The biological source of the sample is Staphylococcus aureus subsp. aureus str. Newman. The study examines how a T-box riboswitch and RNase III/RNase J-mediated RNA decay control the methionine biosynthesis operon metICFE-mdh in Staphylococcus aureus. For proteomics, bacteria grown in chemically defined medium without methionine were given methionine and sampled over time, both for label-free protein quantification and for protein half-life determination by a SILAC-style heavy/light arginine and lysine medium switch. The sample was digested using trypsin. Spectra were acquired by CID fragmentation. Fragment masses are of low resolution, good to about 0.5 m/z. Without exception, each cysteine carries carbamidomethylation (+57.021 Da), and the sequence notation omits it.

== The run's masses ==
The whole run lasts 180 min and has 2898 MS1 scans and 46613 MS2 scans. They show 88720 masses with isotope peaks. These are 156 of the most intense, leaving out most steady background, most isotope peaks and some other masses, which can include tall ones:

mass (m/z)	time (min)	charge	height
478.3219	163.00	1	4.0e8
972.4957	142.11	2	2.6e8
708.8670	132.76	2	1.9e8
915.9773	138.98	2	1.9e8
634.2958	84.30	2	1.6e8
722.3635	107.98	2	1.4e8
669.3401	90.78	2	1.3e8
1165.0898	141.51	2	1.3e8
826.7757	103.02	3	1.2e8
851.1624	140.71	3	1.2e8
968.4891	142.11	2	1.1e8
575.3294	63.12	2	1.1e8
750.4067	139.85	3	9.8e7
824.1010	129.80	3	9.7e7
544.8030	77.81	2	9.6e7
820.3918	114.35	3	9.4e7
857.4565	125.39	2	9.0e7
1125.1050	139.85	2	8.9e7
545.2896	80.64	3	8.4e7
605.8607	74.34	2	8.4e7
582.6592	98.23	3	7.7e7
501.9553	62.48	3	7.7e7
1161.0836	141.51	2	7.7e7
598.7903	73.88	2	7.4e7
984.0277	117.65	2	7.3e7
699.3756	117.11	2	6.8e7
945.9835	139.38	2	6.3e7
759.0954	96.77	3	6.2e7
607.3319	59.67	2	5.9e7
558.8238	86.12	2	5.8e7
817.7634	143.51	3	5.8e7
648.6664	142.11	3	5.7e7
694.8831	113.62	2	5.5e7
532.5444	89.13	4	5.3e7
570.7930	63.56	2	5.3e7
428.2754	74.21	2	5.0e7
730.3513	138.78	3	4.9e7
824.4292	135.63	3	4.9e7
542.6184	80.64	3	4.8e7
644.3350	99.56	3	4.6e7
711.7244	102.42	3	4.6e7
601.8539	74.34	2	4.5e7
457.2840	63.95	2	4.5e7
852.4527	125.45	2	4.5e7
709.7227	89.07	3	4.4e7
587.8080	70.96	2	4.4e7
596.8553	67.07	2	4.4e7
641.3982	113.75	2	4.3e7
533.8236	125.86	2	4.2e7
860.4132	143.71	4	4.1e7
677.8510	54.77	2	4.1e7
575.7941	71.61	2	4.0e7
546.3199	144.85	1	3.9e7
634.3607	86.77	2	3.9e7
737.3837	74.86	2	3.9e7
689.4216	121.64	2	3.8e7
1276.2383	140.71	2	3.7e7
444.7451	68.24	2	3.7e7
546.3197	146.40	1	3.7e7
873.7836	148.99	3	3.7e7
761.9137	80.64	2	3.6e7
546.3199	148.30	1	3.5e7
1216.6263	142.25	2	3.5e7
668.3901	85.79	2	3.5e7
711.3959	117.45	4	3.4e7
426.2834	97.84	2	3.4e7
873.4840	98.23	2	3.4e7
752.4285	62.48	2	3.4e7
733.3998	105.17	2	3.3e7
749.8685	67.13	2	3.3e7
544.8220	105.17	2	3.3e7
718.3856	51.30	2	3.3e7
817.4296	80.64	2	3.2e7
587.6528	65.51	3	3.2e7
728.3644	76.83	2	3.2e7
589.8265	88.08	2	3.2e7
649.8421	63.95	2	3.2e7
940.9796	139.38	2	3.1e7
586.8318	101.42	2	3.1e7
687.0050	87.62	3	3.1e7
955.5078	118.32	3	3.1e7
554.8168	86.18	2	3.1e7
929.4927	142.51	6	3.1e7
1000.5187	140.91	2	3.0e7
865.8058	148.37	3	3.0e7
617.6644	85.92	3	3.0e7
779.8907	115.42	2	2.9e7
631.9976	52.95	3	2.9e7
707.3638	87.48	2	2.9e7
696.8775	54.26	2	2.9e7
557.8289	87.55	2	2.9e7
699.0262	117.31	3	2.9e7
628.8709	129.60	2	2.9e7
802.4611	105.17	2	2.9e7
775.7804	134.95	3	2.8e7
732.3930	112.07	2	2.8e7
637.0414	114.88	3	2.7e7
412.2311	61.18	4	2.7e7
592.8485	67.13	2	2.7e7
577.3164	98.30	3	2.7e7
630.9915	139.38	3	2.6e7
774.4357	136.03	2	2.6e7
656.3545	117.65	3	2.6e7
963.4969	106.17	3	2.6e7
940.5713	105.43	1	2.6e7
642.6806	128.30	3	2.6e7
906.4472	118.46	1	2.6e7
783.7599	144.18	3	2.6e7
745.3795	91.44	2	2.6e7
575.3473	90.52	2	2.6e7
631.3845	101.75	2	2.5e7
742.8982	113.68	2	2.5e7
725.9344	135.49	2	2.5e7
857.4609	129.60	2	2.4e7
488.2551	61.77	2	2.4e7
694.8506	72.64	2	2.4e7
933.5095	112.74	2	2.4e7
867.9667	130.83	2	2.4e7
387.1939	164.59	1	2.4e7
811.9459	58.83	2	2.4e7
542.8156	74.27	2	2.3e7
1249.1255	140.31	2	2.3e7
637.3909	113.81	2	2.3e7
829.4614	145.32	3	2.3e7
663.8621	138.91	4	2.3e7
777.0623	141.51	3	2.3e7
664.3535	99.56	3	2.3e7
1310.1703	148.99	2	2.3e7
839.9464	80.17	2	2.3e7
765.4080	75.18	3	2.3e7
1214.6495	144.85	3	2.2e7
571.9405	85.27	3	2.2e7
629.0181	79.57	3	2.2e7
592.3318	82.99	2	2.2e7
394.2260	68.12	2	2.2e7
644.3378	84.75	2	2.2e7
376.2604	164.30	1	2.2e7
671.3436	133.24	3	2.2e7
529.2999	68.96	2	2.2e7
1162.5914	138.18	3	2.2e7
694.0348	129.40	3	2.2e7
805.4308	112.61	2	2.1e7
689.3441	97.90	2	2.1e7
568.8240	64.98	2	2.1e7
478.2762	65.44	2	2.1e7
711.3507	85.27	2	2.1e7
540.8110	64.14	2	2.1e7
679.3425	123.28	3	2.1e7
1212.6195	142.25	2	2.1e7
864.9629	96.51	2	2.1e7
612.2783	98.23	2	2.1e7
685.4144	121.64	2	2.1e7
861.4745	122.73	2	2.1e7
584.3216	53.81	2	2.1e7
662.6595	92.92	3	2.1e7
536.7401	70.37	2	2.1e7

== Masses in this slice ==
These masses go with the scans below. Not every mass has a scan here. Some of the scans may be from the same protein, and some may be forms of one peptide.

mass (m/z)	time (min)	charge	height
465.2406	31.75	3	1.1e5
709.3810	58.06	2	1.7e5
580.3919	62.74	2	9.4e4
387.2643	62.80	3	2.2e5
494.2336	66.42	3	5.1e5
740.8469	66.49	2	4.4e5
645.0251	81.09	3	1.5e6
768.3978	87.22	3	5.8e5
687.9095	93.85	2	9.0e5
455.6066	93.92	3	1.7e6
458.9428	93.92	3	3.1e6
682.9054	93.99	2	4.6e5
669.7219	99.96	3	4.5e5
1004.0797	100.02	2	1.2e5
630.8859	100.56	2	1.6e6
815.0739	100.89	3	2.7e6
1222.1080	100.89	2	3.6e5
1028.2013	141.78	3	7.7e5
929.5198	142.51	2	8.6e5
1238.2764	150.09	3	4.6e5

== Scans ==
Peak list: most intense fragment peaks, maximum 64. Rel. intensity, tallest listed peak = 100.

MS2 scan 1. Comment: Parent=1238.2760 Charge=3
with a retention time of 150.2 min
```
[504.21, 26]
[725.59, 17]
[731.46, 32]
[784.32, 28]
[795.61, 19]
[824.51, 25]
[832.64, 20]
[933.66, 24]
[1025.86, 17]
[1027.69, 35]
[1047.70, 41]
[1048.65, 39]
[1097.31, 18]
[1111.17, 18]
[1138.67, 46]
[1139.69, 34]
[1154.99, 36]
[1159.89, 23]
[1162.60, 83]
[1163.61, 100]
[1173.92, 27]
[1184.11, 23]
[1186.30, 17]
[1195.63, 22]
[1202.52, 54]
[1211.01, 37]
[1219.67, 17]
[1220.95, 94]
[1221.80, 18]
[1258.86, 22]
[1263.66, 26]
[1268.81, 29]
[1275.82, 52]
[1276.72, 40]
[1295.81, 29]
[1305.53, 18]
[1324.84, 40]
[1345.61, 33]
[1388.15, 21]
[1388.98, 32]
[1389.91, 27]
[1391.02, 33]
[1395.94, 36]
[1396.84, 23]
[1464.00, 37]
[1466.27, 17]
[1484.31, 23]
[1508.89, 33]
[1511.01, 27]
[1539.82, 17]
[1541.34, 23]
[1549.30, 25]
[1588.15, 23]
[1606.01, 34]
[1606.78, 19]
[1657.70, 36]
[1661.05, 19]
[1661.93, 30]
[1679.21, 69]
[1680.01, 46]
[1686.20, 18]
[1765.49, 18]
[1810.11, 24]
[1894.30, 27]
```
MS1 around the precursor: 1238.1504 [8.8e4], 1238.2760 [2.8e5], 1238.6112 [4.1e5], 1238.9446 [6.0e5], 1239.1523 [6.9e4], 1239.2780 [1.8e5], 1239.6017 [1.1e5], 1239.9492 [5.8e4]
First choice: R(+10.01)GITEADASINWALGLMNEGSQIIDNTTNLFGDR(+10.01) (0.99)
Fragment assignments: 1162.60 [y10]; 1679.21 [b31++ or b16]; 1275.82 [y11]; 1138.67 [b11]; 1047.70 [y9]; 1276.72 [y11 isotope]; 1324.84 [b12]; 1211.01 [b23-H2O++]; 1395.94 [b13]; 1139.69 [b11 isotope]; 1345.61 [y24++]; 1391.02 [b26++]; 1508.89 [b14]; 1388.98 [y12]; 731.46 [y6]; 1389.91 [y12 isotope]; 504.21 [y4 or b10-H2O++]; 824.51 [b8]; 933.66 [y8]; 1810.11 [b17]; 1396.84 [b13 isotope]; 1159.89 [y21++]; 1258.86 [y11-NH3]; 832.64 [y7]; 1661.05 [y15]; 725.59 [a7]; 1186.30 [y22-H2O++]; 1219.67 [b23++]; 1539.82 [b29-H2O++]

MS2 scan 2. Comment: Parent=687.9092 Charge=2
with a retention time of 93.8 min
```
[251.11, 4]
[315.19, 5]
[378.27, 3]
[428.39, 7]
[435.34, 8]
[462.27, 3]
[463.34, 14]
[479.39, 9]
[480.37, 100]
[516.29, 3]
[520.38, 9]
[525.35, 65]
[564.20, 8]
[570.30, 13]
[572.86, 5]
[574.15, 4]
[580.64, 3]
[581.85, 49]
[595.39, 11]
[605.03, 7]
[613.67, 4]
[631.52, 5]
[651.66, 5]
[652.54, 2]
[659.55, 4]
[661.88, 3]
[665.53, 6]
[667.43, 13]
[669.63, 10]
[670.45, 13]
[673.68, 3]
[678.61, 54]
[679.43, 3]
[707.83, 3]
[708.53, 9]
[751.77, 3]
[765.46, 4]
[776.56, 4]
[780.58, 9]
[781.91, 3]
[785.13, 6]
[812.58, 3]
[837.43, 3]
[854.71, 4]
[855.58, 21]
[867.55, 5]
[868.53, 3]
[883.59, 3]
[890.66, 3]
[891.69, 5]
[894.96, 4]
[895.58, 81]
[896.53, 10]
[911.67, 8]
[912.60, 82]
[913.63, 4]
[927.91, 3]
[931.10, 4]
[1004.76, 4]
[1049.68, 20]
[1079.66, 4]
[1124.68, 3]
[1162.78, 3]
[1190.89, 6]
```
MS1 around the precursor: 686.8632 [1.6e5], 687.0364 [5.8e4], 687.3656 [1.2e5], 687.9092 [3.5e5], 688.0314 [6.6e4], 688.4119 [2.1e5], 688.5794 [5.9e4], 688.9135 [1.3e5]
First choice: LVIHGFLDPVVR(+10.01) (0.99)
Fragment assignments: 480.37 [y4]; 912.60 [y8]; 895.58 [b8]; 525.35 [y9++]; 678.61 [precursor-H2O++]; 581.85 [y10++]; 855.58 [y7]; 1049.68 [y9]; 463.34 [b4]; 667.43 [b6]; 595.39 [y5]; 896.53 [b8 isotope]; 708.53 [y6]; 520.38 [b5]; 780.58 [b7]; 435.34 [a4]; 428.39 [y7++]; 1190.89 [b11]; 867.55 [a8]; 631.52 [y11++]; 913.63 [y8 isotope]

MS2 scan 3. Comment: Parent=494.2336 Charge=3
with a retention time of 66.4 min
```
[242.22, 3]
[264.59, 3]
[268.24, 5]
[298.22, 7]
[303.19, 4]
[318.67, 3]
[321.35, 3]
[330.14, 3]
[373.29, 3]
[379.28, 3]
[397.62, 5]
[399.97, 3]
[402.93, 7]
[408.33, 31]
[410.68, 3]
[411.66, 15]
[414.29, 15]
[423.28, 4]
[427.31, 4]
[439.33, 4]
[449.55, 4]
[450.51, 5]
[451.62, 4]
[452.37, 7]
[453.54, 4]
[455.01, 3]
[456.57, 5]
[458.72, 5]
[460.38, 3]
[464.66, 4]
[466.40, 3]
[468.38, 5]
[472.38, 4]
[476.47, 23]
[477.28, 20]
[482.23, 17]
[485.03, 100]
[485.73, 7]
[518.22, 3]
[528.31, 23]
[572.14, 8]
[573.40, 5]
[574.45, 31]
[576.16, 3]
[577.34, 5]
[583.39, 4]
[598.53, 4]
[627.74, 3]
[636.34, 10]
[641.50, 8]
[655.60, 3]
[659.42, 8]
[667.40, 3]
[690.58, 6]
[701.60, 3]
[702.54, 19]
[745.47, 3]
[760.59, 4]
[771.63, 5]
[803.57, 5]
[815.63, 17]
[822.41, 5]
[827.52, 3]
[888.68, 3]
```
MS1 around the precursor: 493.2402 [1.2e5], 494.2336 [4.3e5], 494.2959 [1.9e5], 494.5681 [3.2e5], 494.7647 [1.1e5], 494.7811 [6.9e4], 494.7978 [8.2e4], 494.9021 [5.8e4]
First choice: AHNEPSWMTELR(+10.01) (0.99)
Fragment assignments: 528.31 [y4]; 414.29 [y6-H2O++]; 411.66 [b7++]; 636.34 [b6]; 659.42 [y5]; 298.22 [y2]; 822.41 [b7]; 423.28 [y6++]; 427.31 [y3]; 318.67 [b6++]

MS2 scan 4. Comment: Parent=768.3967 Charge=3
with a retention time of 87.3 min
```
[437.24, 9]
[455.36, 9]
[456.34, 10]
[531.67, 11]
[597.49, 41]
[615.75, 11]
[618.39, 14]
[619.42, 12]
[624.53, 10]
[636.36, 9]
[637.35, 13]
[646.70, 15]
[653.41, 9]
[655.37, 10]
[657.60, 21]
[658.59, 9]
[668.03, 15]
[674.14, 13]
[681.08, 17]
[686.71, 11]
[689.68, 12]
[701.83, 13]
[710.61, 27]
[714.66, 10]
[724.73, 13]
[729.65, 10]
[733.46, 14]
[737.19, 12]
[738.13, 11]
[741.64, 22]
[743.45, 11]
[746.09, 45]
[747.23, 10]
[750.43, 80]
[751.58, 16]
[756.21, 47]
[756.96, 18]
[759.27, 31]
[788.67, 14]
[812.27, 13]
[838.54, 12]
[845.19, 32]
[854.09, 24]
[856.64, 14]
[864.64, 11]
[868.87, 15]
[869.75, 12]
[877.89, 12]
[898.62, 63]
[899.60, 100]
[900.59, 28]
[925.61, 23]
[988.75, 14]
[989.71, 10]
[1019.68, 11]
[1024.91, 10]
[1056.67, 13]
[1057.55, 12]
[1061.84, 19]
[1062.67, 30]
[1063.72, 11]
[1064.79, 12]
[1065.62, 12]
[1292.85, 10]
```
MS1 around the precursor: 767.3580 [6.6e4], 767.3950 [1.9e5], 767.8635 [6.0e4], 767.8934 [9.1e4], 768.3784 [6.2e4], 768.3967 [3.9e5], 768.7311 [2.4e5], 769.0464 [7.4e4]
First choice: QHDVK(+8.01)GDVYQSLSQLPESVR(+10.01) (0.65)
Fragment assignments: 597.49 [y5]; 710.61 [y6]; 854.09 [b15++]; 925.61 [y8]; 788.67 [b7 or b14-H2O++]; 733.46 [b13++]; 838.54 [y7]; 1019.68 [y18++]

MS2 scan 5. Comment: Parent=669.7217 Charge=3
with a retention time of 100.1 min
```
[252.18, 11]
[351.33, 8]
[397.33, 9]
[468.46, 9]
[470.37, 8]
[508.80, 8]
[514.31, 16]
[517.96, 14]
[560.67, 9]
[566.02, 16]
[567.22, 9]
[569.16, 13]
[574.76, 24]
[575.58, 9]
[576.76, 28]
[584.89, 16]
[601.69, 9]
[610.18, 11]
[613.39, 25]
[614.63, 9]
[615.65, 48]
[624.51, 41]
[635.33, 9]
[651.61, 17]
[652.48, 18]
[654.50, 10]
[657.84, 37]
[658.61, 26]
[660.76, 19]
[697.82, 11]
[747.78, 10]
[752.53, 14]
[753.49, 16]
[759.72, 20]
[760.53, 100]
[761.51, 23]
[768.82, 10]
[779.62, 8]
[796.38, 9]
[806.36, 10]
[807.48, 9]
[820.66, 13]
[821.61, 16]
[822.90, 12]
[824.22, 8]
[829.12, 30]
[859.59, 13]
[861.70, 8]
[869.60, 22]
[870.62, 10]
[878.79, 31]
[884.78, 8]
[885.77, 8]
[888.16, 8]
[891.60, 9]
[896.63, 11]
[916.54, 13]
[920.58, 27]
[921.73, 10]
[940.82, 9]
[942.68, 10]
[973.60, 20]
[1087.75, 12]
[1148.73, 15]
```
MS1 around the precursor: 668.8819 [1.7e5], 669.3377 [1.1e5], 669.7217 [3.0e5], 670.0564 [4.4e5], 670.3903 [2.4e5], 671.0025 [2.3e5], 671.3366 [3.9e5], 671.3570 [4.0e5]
First choice: ITALHTALVNGGVFVYVPK(+8.01) (0.99)
Fragment assignments: 760.53 [y6]; 615.65 [b13-H2O++]; 624.51 [b13++]; 878.79 [b17++]; 829.12 [b16++]; 920.58 [b9]; 613.39 [y5]; 574.76 [b12++ or y16+++]; 761.51 [y6 isotope]; 869.60 [b17-H2O++]; 973.60 [y9]; 821.61 [b8]; 514.31 [y4]; 566.02 [b12-H2O++]; 1148.73 [b12]; 517.96 [b10++]; 859.59 [y7]; 916.54 [y8]; 1087.75 [y10]; 252.18 [y2]; 747.78 [b15++]; 921.73 [b9 isotope]; 351.33 [y3]; 508.80 [b10-H2O++]; 861.70 [y16++]

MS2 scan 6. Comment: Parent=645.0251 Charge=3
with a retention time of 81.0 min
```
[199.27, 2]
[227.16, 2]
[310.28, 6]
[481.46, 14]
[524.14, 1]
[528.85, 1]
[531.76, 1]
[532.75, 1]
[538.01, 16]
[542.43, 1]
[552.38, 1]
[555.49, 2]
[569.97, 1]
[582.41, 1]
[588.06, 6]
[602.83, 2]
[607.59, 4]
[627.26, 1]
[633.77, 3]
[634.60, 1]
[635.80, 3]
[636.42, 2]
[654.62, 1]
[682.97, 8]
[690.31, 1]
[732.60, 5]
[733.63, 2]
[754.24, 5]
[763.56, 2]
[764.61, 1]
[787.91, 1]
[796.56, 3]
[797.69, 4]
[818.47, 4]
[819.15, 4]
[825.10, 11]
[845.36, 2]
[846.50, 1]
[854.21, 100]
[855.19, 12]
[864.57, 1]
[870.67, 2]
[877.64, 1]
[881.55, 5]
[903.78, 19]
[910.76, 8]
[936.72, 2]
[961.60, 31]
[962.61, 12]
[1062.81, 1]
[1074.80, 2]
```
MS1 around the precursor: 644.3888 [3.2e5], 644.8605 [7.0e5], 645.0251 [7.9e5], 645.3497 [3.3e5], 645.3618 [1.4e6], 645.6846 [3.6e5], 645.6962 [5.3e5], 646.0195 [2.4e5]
First choice: ILAEQNVEAYQIGHIVK(+8.01) (0.60)
Fragment assignments: 854.21 [y15++]; 910.76 [y16++]; 754.24 [y13++]; 818.47 [y14++]; 607.59 [y16+++]; 199.27 [a2]

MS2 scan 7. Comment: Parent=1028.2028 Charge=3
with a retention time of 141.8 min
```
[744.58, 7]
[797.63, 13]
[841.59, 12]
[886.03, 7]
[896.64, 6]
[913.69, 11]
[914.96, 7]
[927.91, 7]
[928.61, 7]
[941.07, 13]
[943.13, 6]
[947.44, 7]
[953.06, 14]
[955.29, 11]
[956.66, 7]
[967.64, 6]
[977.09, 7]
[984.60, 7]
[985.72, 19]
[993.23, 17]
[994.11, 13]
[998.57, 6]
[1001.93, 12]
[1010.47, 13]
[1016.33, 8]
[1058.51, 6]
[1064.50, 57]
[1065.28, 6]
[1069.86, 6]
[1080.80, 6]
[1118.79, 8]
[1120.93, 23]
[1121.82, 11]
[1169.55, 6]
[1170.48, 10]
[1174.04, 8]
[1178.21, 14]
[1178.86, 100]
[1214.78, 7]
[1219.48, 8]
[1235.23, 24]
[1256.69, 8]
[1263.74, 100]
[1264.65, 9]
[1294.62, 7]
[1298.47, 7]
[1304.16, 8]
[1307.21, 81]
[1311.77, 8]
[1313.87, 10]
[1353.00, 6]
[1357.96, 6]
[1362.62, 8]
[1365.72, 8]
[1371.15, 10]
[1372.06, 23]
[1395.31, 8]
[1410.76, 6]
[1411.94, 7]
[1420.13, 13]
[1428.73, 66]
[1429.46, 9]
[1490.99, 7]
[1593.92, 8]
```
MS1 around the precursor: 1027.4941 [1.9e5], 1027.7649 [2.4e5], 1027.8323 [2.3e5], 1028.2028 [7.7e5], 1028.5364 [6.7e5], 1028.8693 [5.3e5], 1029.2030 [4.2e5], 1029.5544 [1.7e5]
First choice: LINESGIDLASNFDNR(+10.01)PFIDVFLEPTK(+8.01) (0.99)
Fragment assignments: 1178.86 [y20++]; 1263.74 [y22++]; 1307.21 [y23++]; 1428.73 [y25++]; 1064.50 [y18++ or b19++]; 1235.23 [y21++]; 1372.06 [y24++]; 985.72 [y16++]; 953.06 [y25+++]; 797.63 [y13++]; 841.59 [y7]; 1313.87 [y11]; 1365.72 [b24++]; 1593.92 [y13]; 956.66 [y8]; 928.61 [y15++]; 1069.86 [y9]

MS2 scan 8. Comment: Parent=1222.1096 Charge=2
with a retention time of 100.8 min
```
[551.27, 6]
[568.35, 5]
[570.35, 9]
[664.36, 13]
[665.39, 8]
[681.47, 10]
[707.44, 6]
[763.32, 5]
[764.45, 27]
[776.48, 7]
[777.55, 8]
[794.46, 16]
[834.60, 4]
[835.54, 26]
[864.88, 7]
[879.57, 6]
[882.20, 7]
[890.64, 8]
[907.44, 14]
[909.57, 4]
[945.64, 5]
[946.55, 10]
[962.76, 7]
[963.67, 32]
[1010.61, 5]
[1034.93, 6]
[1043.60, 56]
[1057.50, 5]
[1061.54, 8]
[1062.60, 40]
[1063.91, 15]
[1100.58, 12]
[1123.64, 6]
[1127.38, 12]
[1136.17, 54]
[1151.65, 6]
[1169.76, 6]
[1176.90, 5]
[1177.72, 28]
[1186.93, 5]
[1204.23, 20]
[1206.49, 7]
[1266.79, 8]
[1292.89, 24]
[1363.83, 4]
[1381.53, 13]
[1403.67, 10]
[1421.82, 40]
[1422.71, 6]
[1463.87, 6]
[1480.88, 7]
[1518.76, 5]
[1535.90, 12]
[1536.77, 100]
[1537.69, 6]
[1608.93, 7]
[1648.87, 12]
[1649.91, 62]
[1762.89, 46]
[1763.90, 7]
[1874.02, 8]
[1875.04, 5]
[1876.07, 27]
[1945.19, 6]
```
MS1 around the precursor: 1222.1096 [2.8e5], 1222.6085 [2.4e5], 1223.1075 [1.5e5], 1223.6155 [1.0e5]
First choice: GDANPILLIDEDDVQAGHAASVGR(+10.01) (0.99)
Fragment assignments: 1536.77 [y15]; 1649.91 [y16]; 1043.60 [y20++]; 1136.17 [y22++]; 1762.89 [y17]; 1062.60 [y11]; 1421.82 [y14]; 963.67 [y10]; 1177.72 [y12]; 1876.07 [y18]; 764.45 [y8]; 835.54 [y9]; 1292.89 [y13]; 794.46 [b8]; 907.44 [b9]; 664.36 [b7-NH3]; 1381.53 [b13]; 1100.58 [y21++]; 1127.38 [y22-H2O++]; 681.47 [b7]; 946.55 [y10-NH3]; 1403.67 [y14-H2O]; 570.35 [y6]; 1874.02 [b18]; 890.64 [b9-NH3]; 777.55 [b8-NH3]; 1266.79 [b12]; 776.48 [b8-H2O]; 882.20 [y17++]; 1480.88 [b14]; 1763.90 [y17 isotope]; 1608.93 [b15]; 707.44 [y7]; 1945.19 [b19]; 1463.87 [b14-NH3]; 879.57 [a9]; 1537.69 [y15 isotope]; 551.27 [b6-NH3]; 1151.65 [b11]; 1422.71 [y14 isotope]; 1123.64 [a11]; 945.64 [y10-H2O]; 568.35 [b6]; 1875.04 [b18 isotope]; 1518.76 [y15-H2O]; 1363.83 [b13-H2O]

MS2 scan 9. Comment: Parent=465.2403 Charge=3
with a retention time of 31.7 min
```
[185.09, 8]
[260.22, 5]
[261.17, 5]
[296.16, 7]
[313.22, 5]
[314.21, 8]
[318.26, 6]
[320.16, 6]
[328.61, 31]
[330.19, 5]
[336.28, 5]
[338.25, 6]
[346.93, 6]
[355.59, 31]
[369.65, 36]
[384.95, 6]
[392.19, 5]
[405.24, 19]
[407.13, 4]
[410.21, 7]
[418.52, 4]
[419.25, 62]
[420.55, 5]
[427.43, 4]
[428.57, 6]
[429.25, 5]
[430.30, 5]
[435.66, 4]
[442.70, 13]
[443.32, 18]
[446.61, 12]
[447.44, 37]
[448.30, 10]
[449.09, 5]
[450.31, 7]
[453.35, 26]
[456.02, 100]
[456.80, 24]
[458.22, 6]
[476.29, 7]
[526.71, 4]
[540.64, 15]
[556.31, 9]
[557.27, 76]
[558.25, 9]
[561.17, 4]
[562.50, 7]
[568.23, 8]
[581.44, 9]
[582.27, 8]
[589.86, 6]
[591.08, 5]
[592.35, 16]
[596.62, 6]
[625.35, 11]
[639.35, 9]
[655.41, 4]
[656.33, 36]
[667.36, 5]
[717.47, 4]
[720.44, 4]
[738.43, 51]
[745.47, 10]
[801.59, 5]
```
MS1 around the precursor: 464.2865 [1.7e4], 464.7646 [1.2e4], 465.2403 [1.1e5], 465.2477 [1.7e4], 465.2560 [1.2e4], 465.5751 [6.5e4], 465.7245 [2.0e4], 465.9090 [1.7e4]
First choice: KQADNVNNYLSK (0.98)
Fragment assignments: 557.27 [b5]; 419.25 [y7++]; 738.43 [y6]; 369.65 [y6++]; 656.33 [b6]; 328.61 [b6++]; 443.32 [b4]; 442.70 [b8++]; 558.25 [b5 isotope]; 639.35 [b6-NH3]; 476.29 [y8++]; 330.19 [y3-NH3]; 720.44 [y6-H2O]

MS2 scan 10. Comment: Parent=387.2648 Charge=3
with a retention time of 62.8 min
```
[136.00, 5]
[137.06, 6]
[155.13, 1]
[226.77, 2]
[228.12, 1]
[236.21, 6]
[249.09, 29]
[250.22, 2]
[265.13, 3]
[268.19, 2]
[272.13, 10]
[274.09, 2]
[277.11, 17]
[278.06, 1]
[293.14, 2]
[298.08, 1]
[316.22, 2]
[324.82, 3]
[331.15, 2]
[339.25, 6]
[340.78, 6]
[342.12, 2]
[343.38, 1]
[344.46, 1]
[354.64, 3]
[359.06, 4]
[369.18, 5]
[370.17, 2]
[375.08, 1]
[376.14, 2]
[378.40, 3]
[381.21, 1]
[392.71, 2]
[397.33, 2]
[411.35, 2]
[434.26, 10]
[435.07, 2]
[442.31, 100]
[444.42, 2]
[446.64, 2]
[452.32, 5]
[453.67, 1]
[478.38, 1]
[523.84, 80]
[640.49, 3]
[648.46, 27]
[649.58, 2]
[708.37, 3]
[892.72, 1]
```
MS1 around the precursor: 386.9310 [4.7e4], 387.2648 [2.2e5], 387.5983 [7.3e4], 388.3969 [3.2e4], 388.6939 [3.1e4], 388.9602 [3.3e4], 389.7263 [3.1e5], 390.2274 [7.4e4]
First choice: LYVK(+8.01)PVLALK(+8.01) (0.99)
Fragment assignments: 442.31 [y8++]; 523.84 [y9++]; 249.09 [a2]; 648.46 [y6]; 277.11 [b2]; 434.26 [y4-H2O or y8-NH3++]; 137.06 [y1-H2O]; 339.25 [y3]; 452.32 [y4]; 136.00 [immonium Y]; 354.64 [b6++]; 324.82 [y6++]; 708.37 [b6]; 649.58 [y6 isotope]

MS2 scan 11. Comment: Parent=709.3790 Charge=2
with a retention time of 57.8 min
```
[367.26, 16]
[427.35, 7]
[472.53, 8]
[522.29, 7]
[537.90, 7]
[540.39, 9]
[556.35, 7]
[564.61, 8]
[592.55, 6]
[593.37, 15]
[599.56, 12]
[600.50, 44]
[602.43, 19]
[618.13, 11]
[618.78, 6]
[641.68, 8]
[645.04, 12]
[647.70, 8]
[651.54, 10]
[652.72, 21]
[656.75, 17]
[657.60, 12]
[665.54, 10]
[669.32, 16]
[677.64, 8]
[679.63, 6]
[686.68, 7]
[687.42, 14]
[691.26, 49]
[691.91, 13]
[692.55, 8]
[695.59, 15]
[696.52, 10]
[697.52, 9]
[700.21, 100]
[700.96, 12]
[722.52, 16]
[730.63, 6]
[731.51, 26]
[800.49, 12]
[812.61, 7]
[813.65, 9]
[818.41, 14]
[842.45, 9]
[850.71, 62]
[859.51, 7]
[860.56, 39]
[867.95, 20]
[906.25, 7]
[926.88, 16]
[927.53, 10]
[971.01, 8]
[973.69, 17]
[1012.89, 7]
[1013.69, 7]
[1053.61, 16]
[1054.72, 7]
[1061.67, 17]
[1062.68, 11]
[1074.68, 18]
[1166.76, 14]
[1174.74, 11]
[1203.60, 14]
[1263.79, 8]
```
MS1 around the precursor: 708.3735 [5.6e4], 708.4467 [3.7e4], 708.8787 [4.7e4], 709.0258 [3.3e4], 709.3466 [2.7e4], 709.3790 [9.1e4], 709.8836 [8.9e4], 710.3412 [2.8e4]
First choice: LTETLEMPK(+8.01)PDK(+8.01) (0.99)
Fragment assignments: 700.21 [precursor-H2O++]; 600.50 [y5]; 860.56 [y7]; 731.51 [y6]; 602.43 [y10++]; 1074.68 [y9]; 973.69 [y8]; 367.26 [y3]; 687.42 [b6]; 1203.60 [y10]; 818.41 [b7]; 800.49 [b7-H2O]; 540.39 [b5-H2O]; 1263.79 [b11]; 537.90 [y9++]; 427.35 [b4-H2O]

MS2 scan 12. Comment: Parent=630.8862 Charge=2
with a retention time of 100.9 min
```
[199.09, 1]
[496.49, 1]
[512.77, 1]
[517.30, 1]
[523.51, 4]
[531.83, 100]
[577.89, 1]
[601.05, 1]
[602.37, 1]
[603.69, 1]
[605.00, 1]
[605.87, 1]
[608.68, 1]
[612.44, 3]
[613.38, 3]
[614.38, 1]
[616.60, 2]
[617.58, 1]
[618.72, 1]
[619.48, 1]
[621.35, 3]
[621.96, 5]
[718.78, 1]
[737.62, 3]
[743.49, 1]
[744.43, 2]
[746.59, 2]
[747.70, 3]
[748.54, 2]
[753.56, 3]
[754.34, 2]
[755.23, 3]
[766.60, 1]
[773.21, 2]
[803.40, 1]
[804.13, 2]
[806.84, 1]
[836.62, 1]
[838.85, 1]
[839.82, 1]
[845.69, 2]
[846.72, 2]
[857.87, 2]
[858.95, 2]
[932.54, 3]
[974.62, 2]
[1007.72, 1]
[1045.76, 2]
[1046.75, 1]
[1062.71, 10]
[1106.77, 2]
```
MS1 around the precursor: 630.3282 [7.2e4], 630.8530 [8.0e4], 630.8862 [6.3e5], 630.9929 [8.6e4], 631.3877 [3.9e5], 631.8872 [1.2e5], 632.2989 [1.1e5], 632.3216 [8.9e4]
First choice: VVPEVIEQIVK(+8.01) (0.99)
Fragment assignments: 531.83 [y9++]; 1062.71 [y9]; 621.96 [precursor-H2O++]; 737.62 [y6]; 1106.77 [b10]

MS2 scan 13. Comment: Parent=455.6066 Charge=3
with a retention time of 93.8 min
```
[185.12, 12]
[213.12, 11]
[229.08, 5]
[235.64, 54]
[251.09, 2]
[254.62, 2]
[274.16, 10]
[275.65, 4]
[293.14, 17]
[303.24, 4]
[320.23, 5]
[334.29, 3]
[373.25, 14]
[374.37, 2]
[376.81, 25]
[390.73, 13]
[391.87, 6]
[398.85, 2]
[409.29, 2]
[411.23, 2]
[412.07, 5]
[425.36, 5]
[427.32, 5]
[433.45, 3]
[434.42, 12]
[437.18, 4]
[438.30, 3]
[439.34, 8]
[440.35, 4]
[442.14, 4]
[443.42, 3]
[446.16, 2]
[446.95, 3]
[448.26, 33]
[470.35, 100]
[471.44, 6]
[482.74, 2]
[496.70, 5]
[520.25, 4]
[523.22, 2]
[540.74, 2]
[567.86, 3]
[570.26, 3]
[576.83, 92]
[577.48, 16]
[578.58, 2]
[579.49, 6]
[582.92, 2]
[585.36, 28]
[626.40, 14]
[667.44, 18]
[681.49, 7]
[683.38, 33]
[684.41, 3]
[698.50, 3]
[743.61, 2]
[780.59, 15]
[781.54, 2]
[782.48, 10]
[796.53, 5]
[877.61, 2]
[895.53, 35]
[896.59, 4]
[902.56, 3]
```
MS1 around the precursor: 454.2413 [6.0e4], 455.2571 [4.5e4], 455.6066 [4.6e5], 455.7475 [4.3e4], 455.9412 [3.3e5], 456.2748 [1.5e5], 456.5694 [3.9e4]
Relative to scan 2, the neutral mass is about 10.01 Da lighter. Recurring here: scan 2's b6, b7 and b8. Moved by the same mass, divided by the ion's charge: that scan's y4 to 470.35, y5 to 585.36, y6 to 698.50, y8 to 902.56, y10++ to 576.83.
First choice: LVIHGFLDPVVR (0.99)
Fragment assignments: 470.35 [y4]; 576.83 [y10++]; 235.64 [y4++]; 895.53 [b8]; 448.26 [b8++]; 585.36 [y5]; 667.44 [b6]; 293.14 [y5++]; 780.59 [b7]; 373.25 [y3]; 626.40 [y11++]; 390.73 [b7++]; 185.12 [a2]; 213.12 [b2]; 274.16 [y2]; 439.34 [b8-H2O++]; 471.44 [y4 isotope]; 896.59 [b8 isotope]; 698.50 [y6]; 334.29 [b6++]; 902.56 [y8]; 781.54 [b7 isotope]; 374.37 [y3 isotope]

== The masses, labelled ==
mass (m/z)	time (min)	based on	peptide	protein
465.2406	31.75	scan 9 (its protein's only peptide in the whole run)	KQADNVNNYLSK	Single-stranded DNA-binding protein (A0A1R3UE05) (rests on one peptide)
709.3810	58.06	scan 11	LTETLEMPK(+8.01)PDK(+8.01)	sufD
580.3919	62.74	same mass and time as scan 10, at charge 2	LYVK(+8.01)PVLALK(+8.01)	purM
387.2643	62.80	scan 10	LYVK(+8.01)PVLALK(+8.01)	purM
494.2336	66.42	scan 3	AHNEPSWMTELR(+10.01)	sufD
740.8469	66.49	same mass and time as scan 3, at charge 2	AHNEPSWMTELR(+10.01)	sufD
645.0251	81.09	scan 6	ILAEQNVEAYQIGHIVK(+8.01) (uncertain)	purM, if the peptide is right
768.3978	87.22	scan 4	QHDVK(+8.01)GDVYQSLSQLPESVR(+10.01) (uncertain)	sufD, if the peptide is right
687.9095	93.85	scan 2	LVIHGFLDPVVR(+10.01)	sufD
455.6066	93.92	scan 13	LVIHGFLDPVVR	sufD
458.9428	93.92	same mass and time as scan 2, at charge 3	LVIHGFLDPVVR(+10.01)	sufD
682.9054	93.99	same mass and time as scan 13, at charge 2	LVIHGFLDPVVR	sufD
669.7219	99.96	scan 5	ITALHTALVNGGVFVYVPK(+8.01)	sufD
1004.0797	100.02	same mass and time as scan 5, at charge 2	ITALHTALVNGGVFVYVPK(+8.01)	sufD
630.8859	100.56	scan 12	VVPEVIEQIVK(+8.01)	purM
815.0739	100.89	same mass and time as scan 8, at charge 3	GDANPILLIDEDDVQAGHAASVGR(+10.01)	sufD
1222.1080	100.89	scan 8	GDANPILLIDEDDVQAGHAASVGR(+10.01)	sufD
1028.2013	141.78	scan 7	LINESGIDLASNFDNR(+10.01)PFIDVFLEPTK(+8.01)	purM
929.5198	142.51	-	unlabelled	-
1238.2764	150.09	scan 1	R(+10.01)GITEADASINWALGLMNEGSQIIDNTTNLFGDR(+10.01)	sufD

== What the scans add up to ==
- Scans 1, 2, 3, 5, 8, 11 and 13: 6 peptides of FeS assembly protein SufD (sufD, A0A0H3KFA1). These scans cover residues 19-30, 36-47, 144-162, 247-280, 358-381 and 403-414 of its 435 residues. Scan 4 may belong here too.
- Scans 7, 10 and 12: 3 peptides of Phosphoribosylformylglycinamidine cyclo-ligase (purM, A6QFS9). These scans cover residues 111-121 and 197-233 of its 342 residues. Scan 6 may belong here too.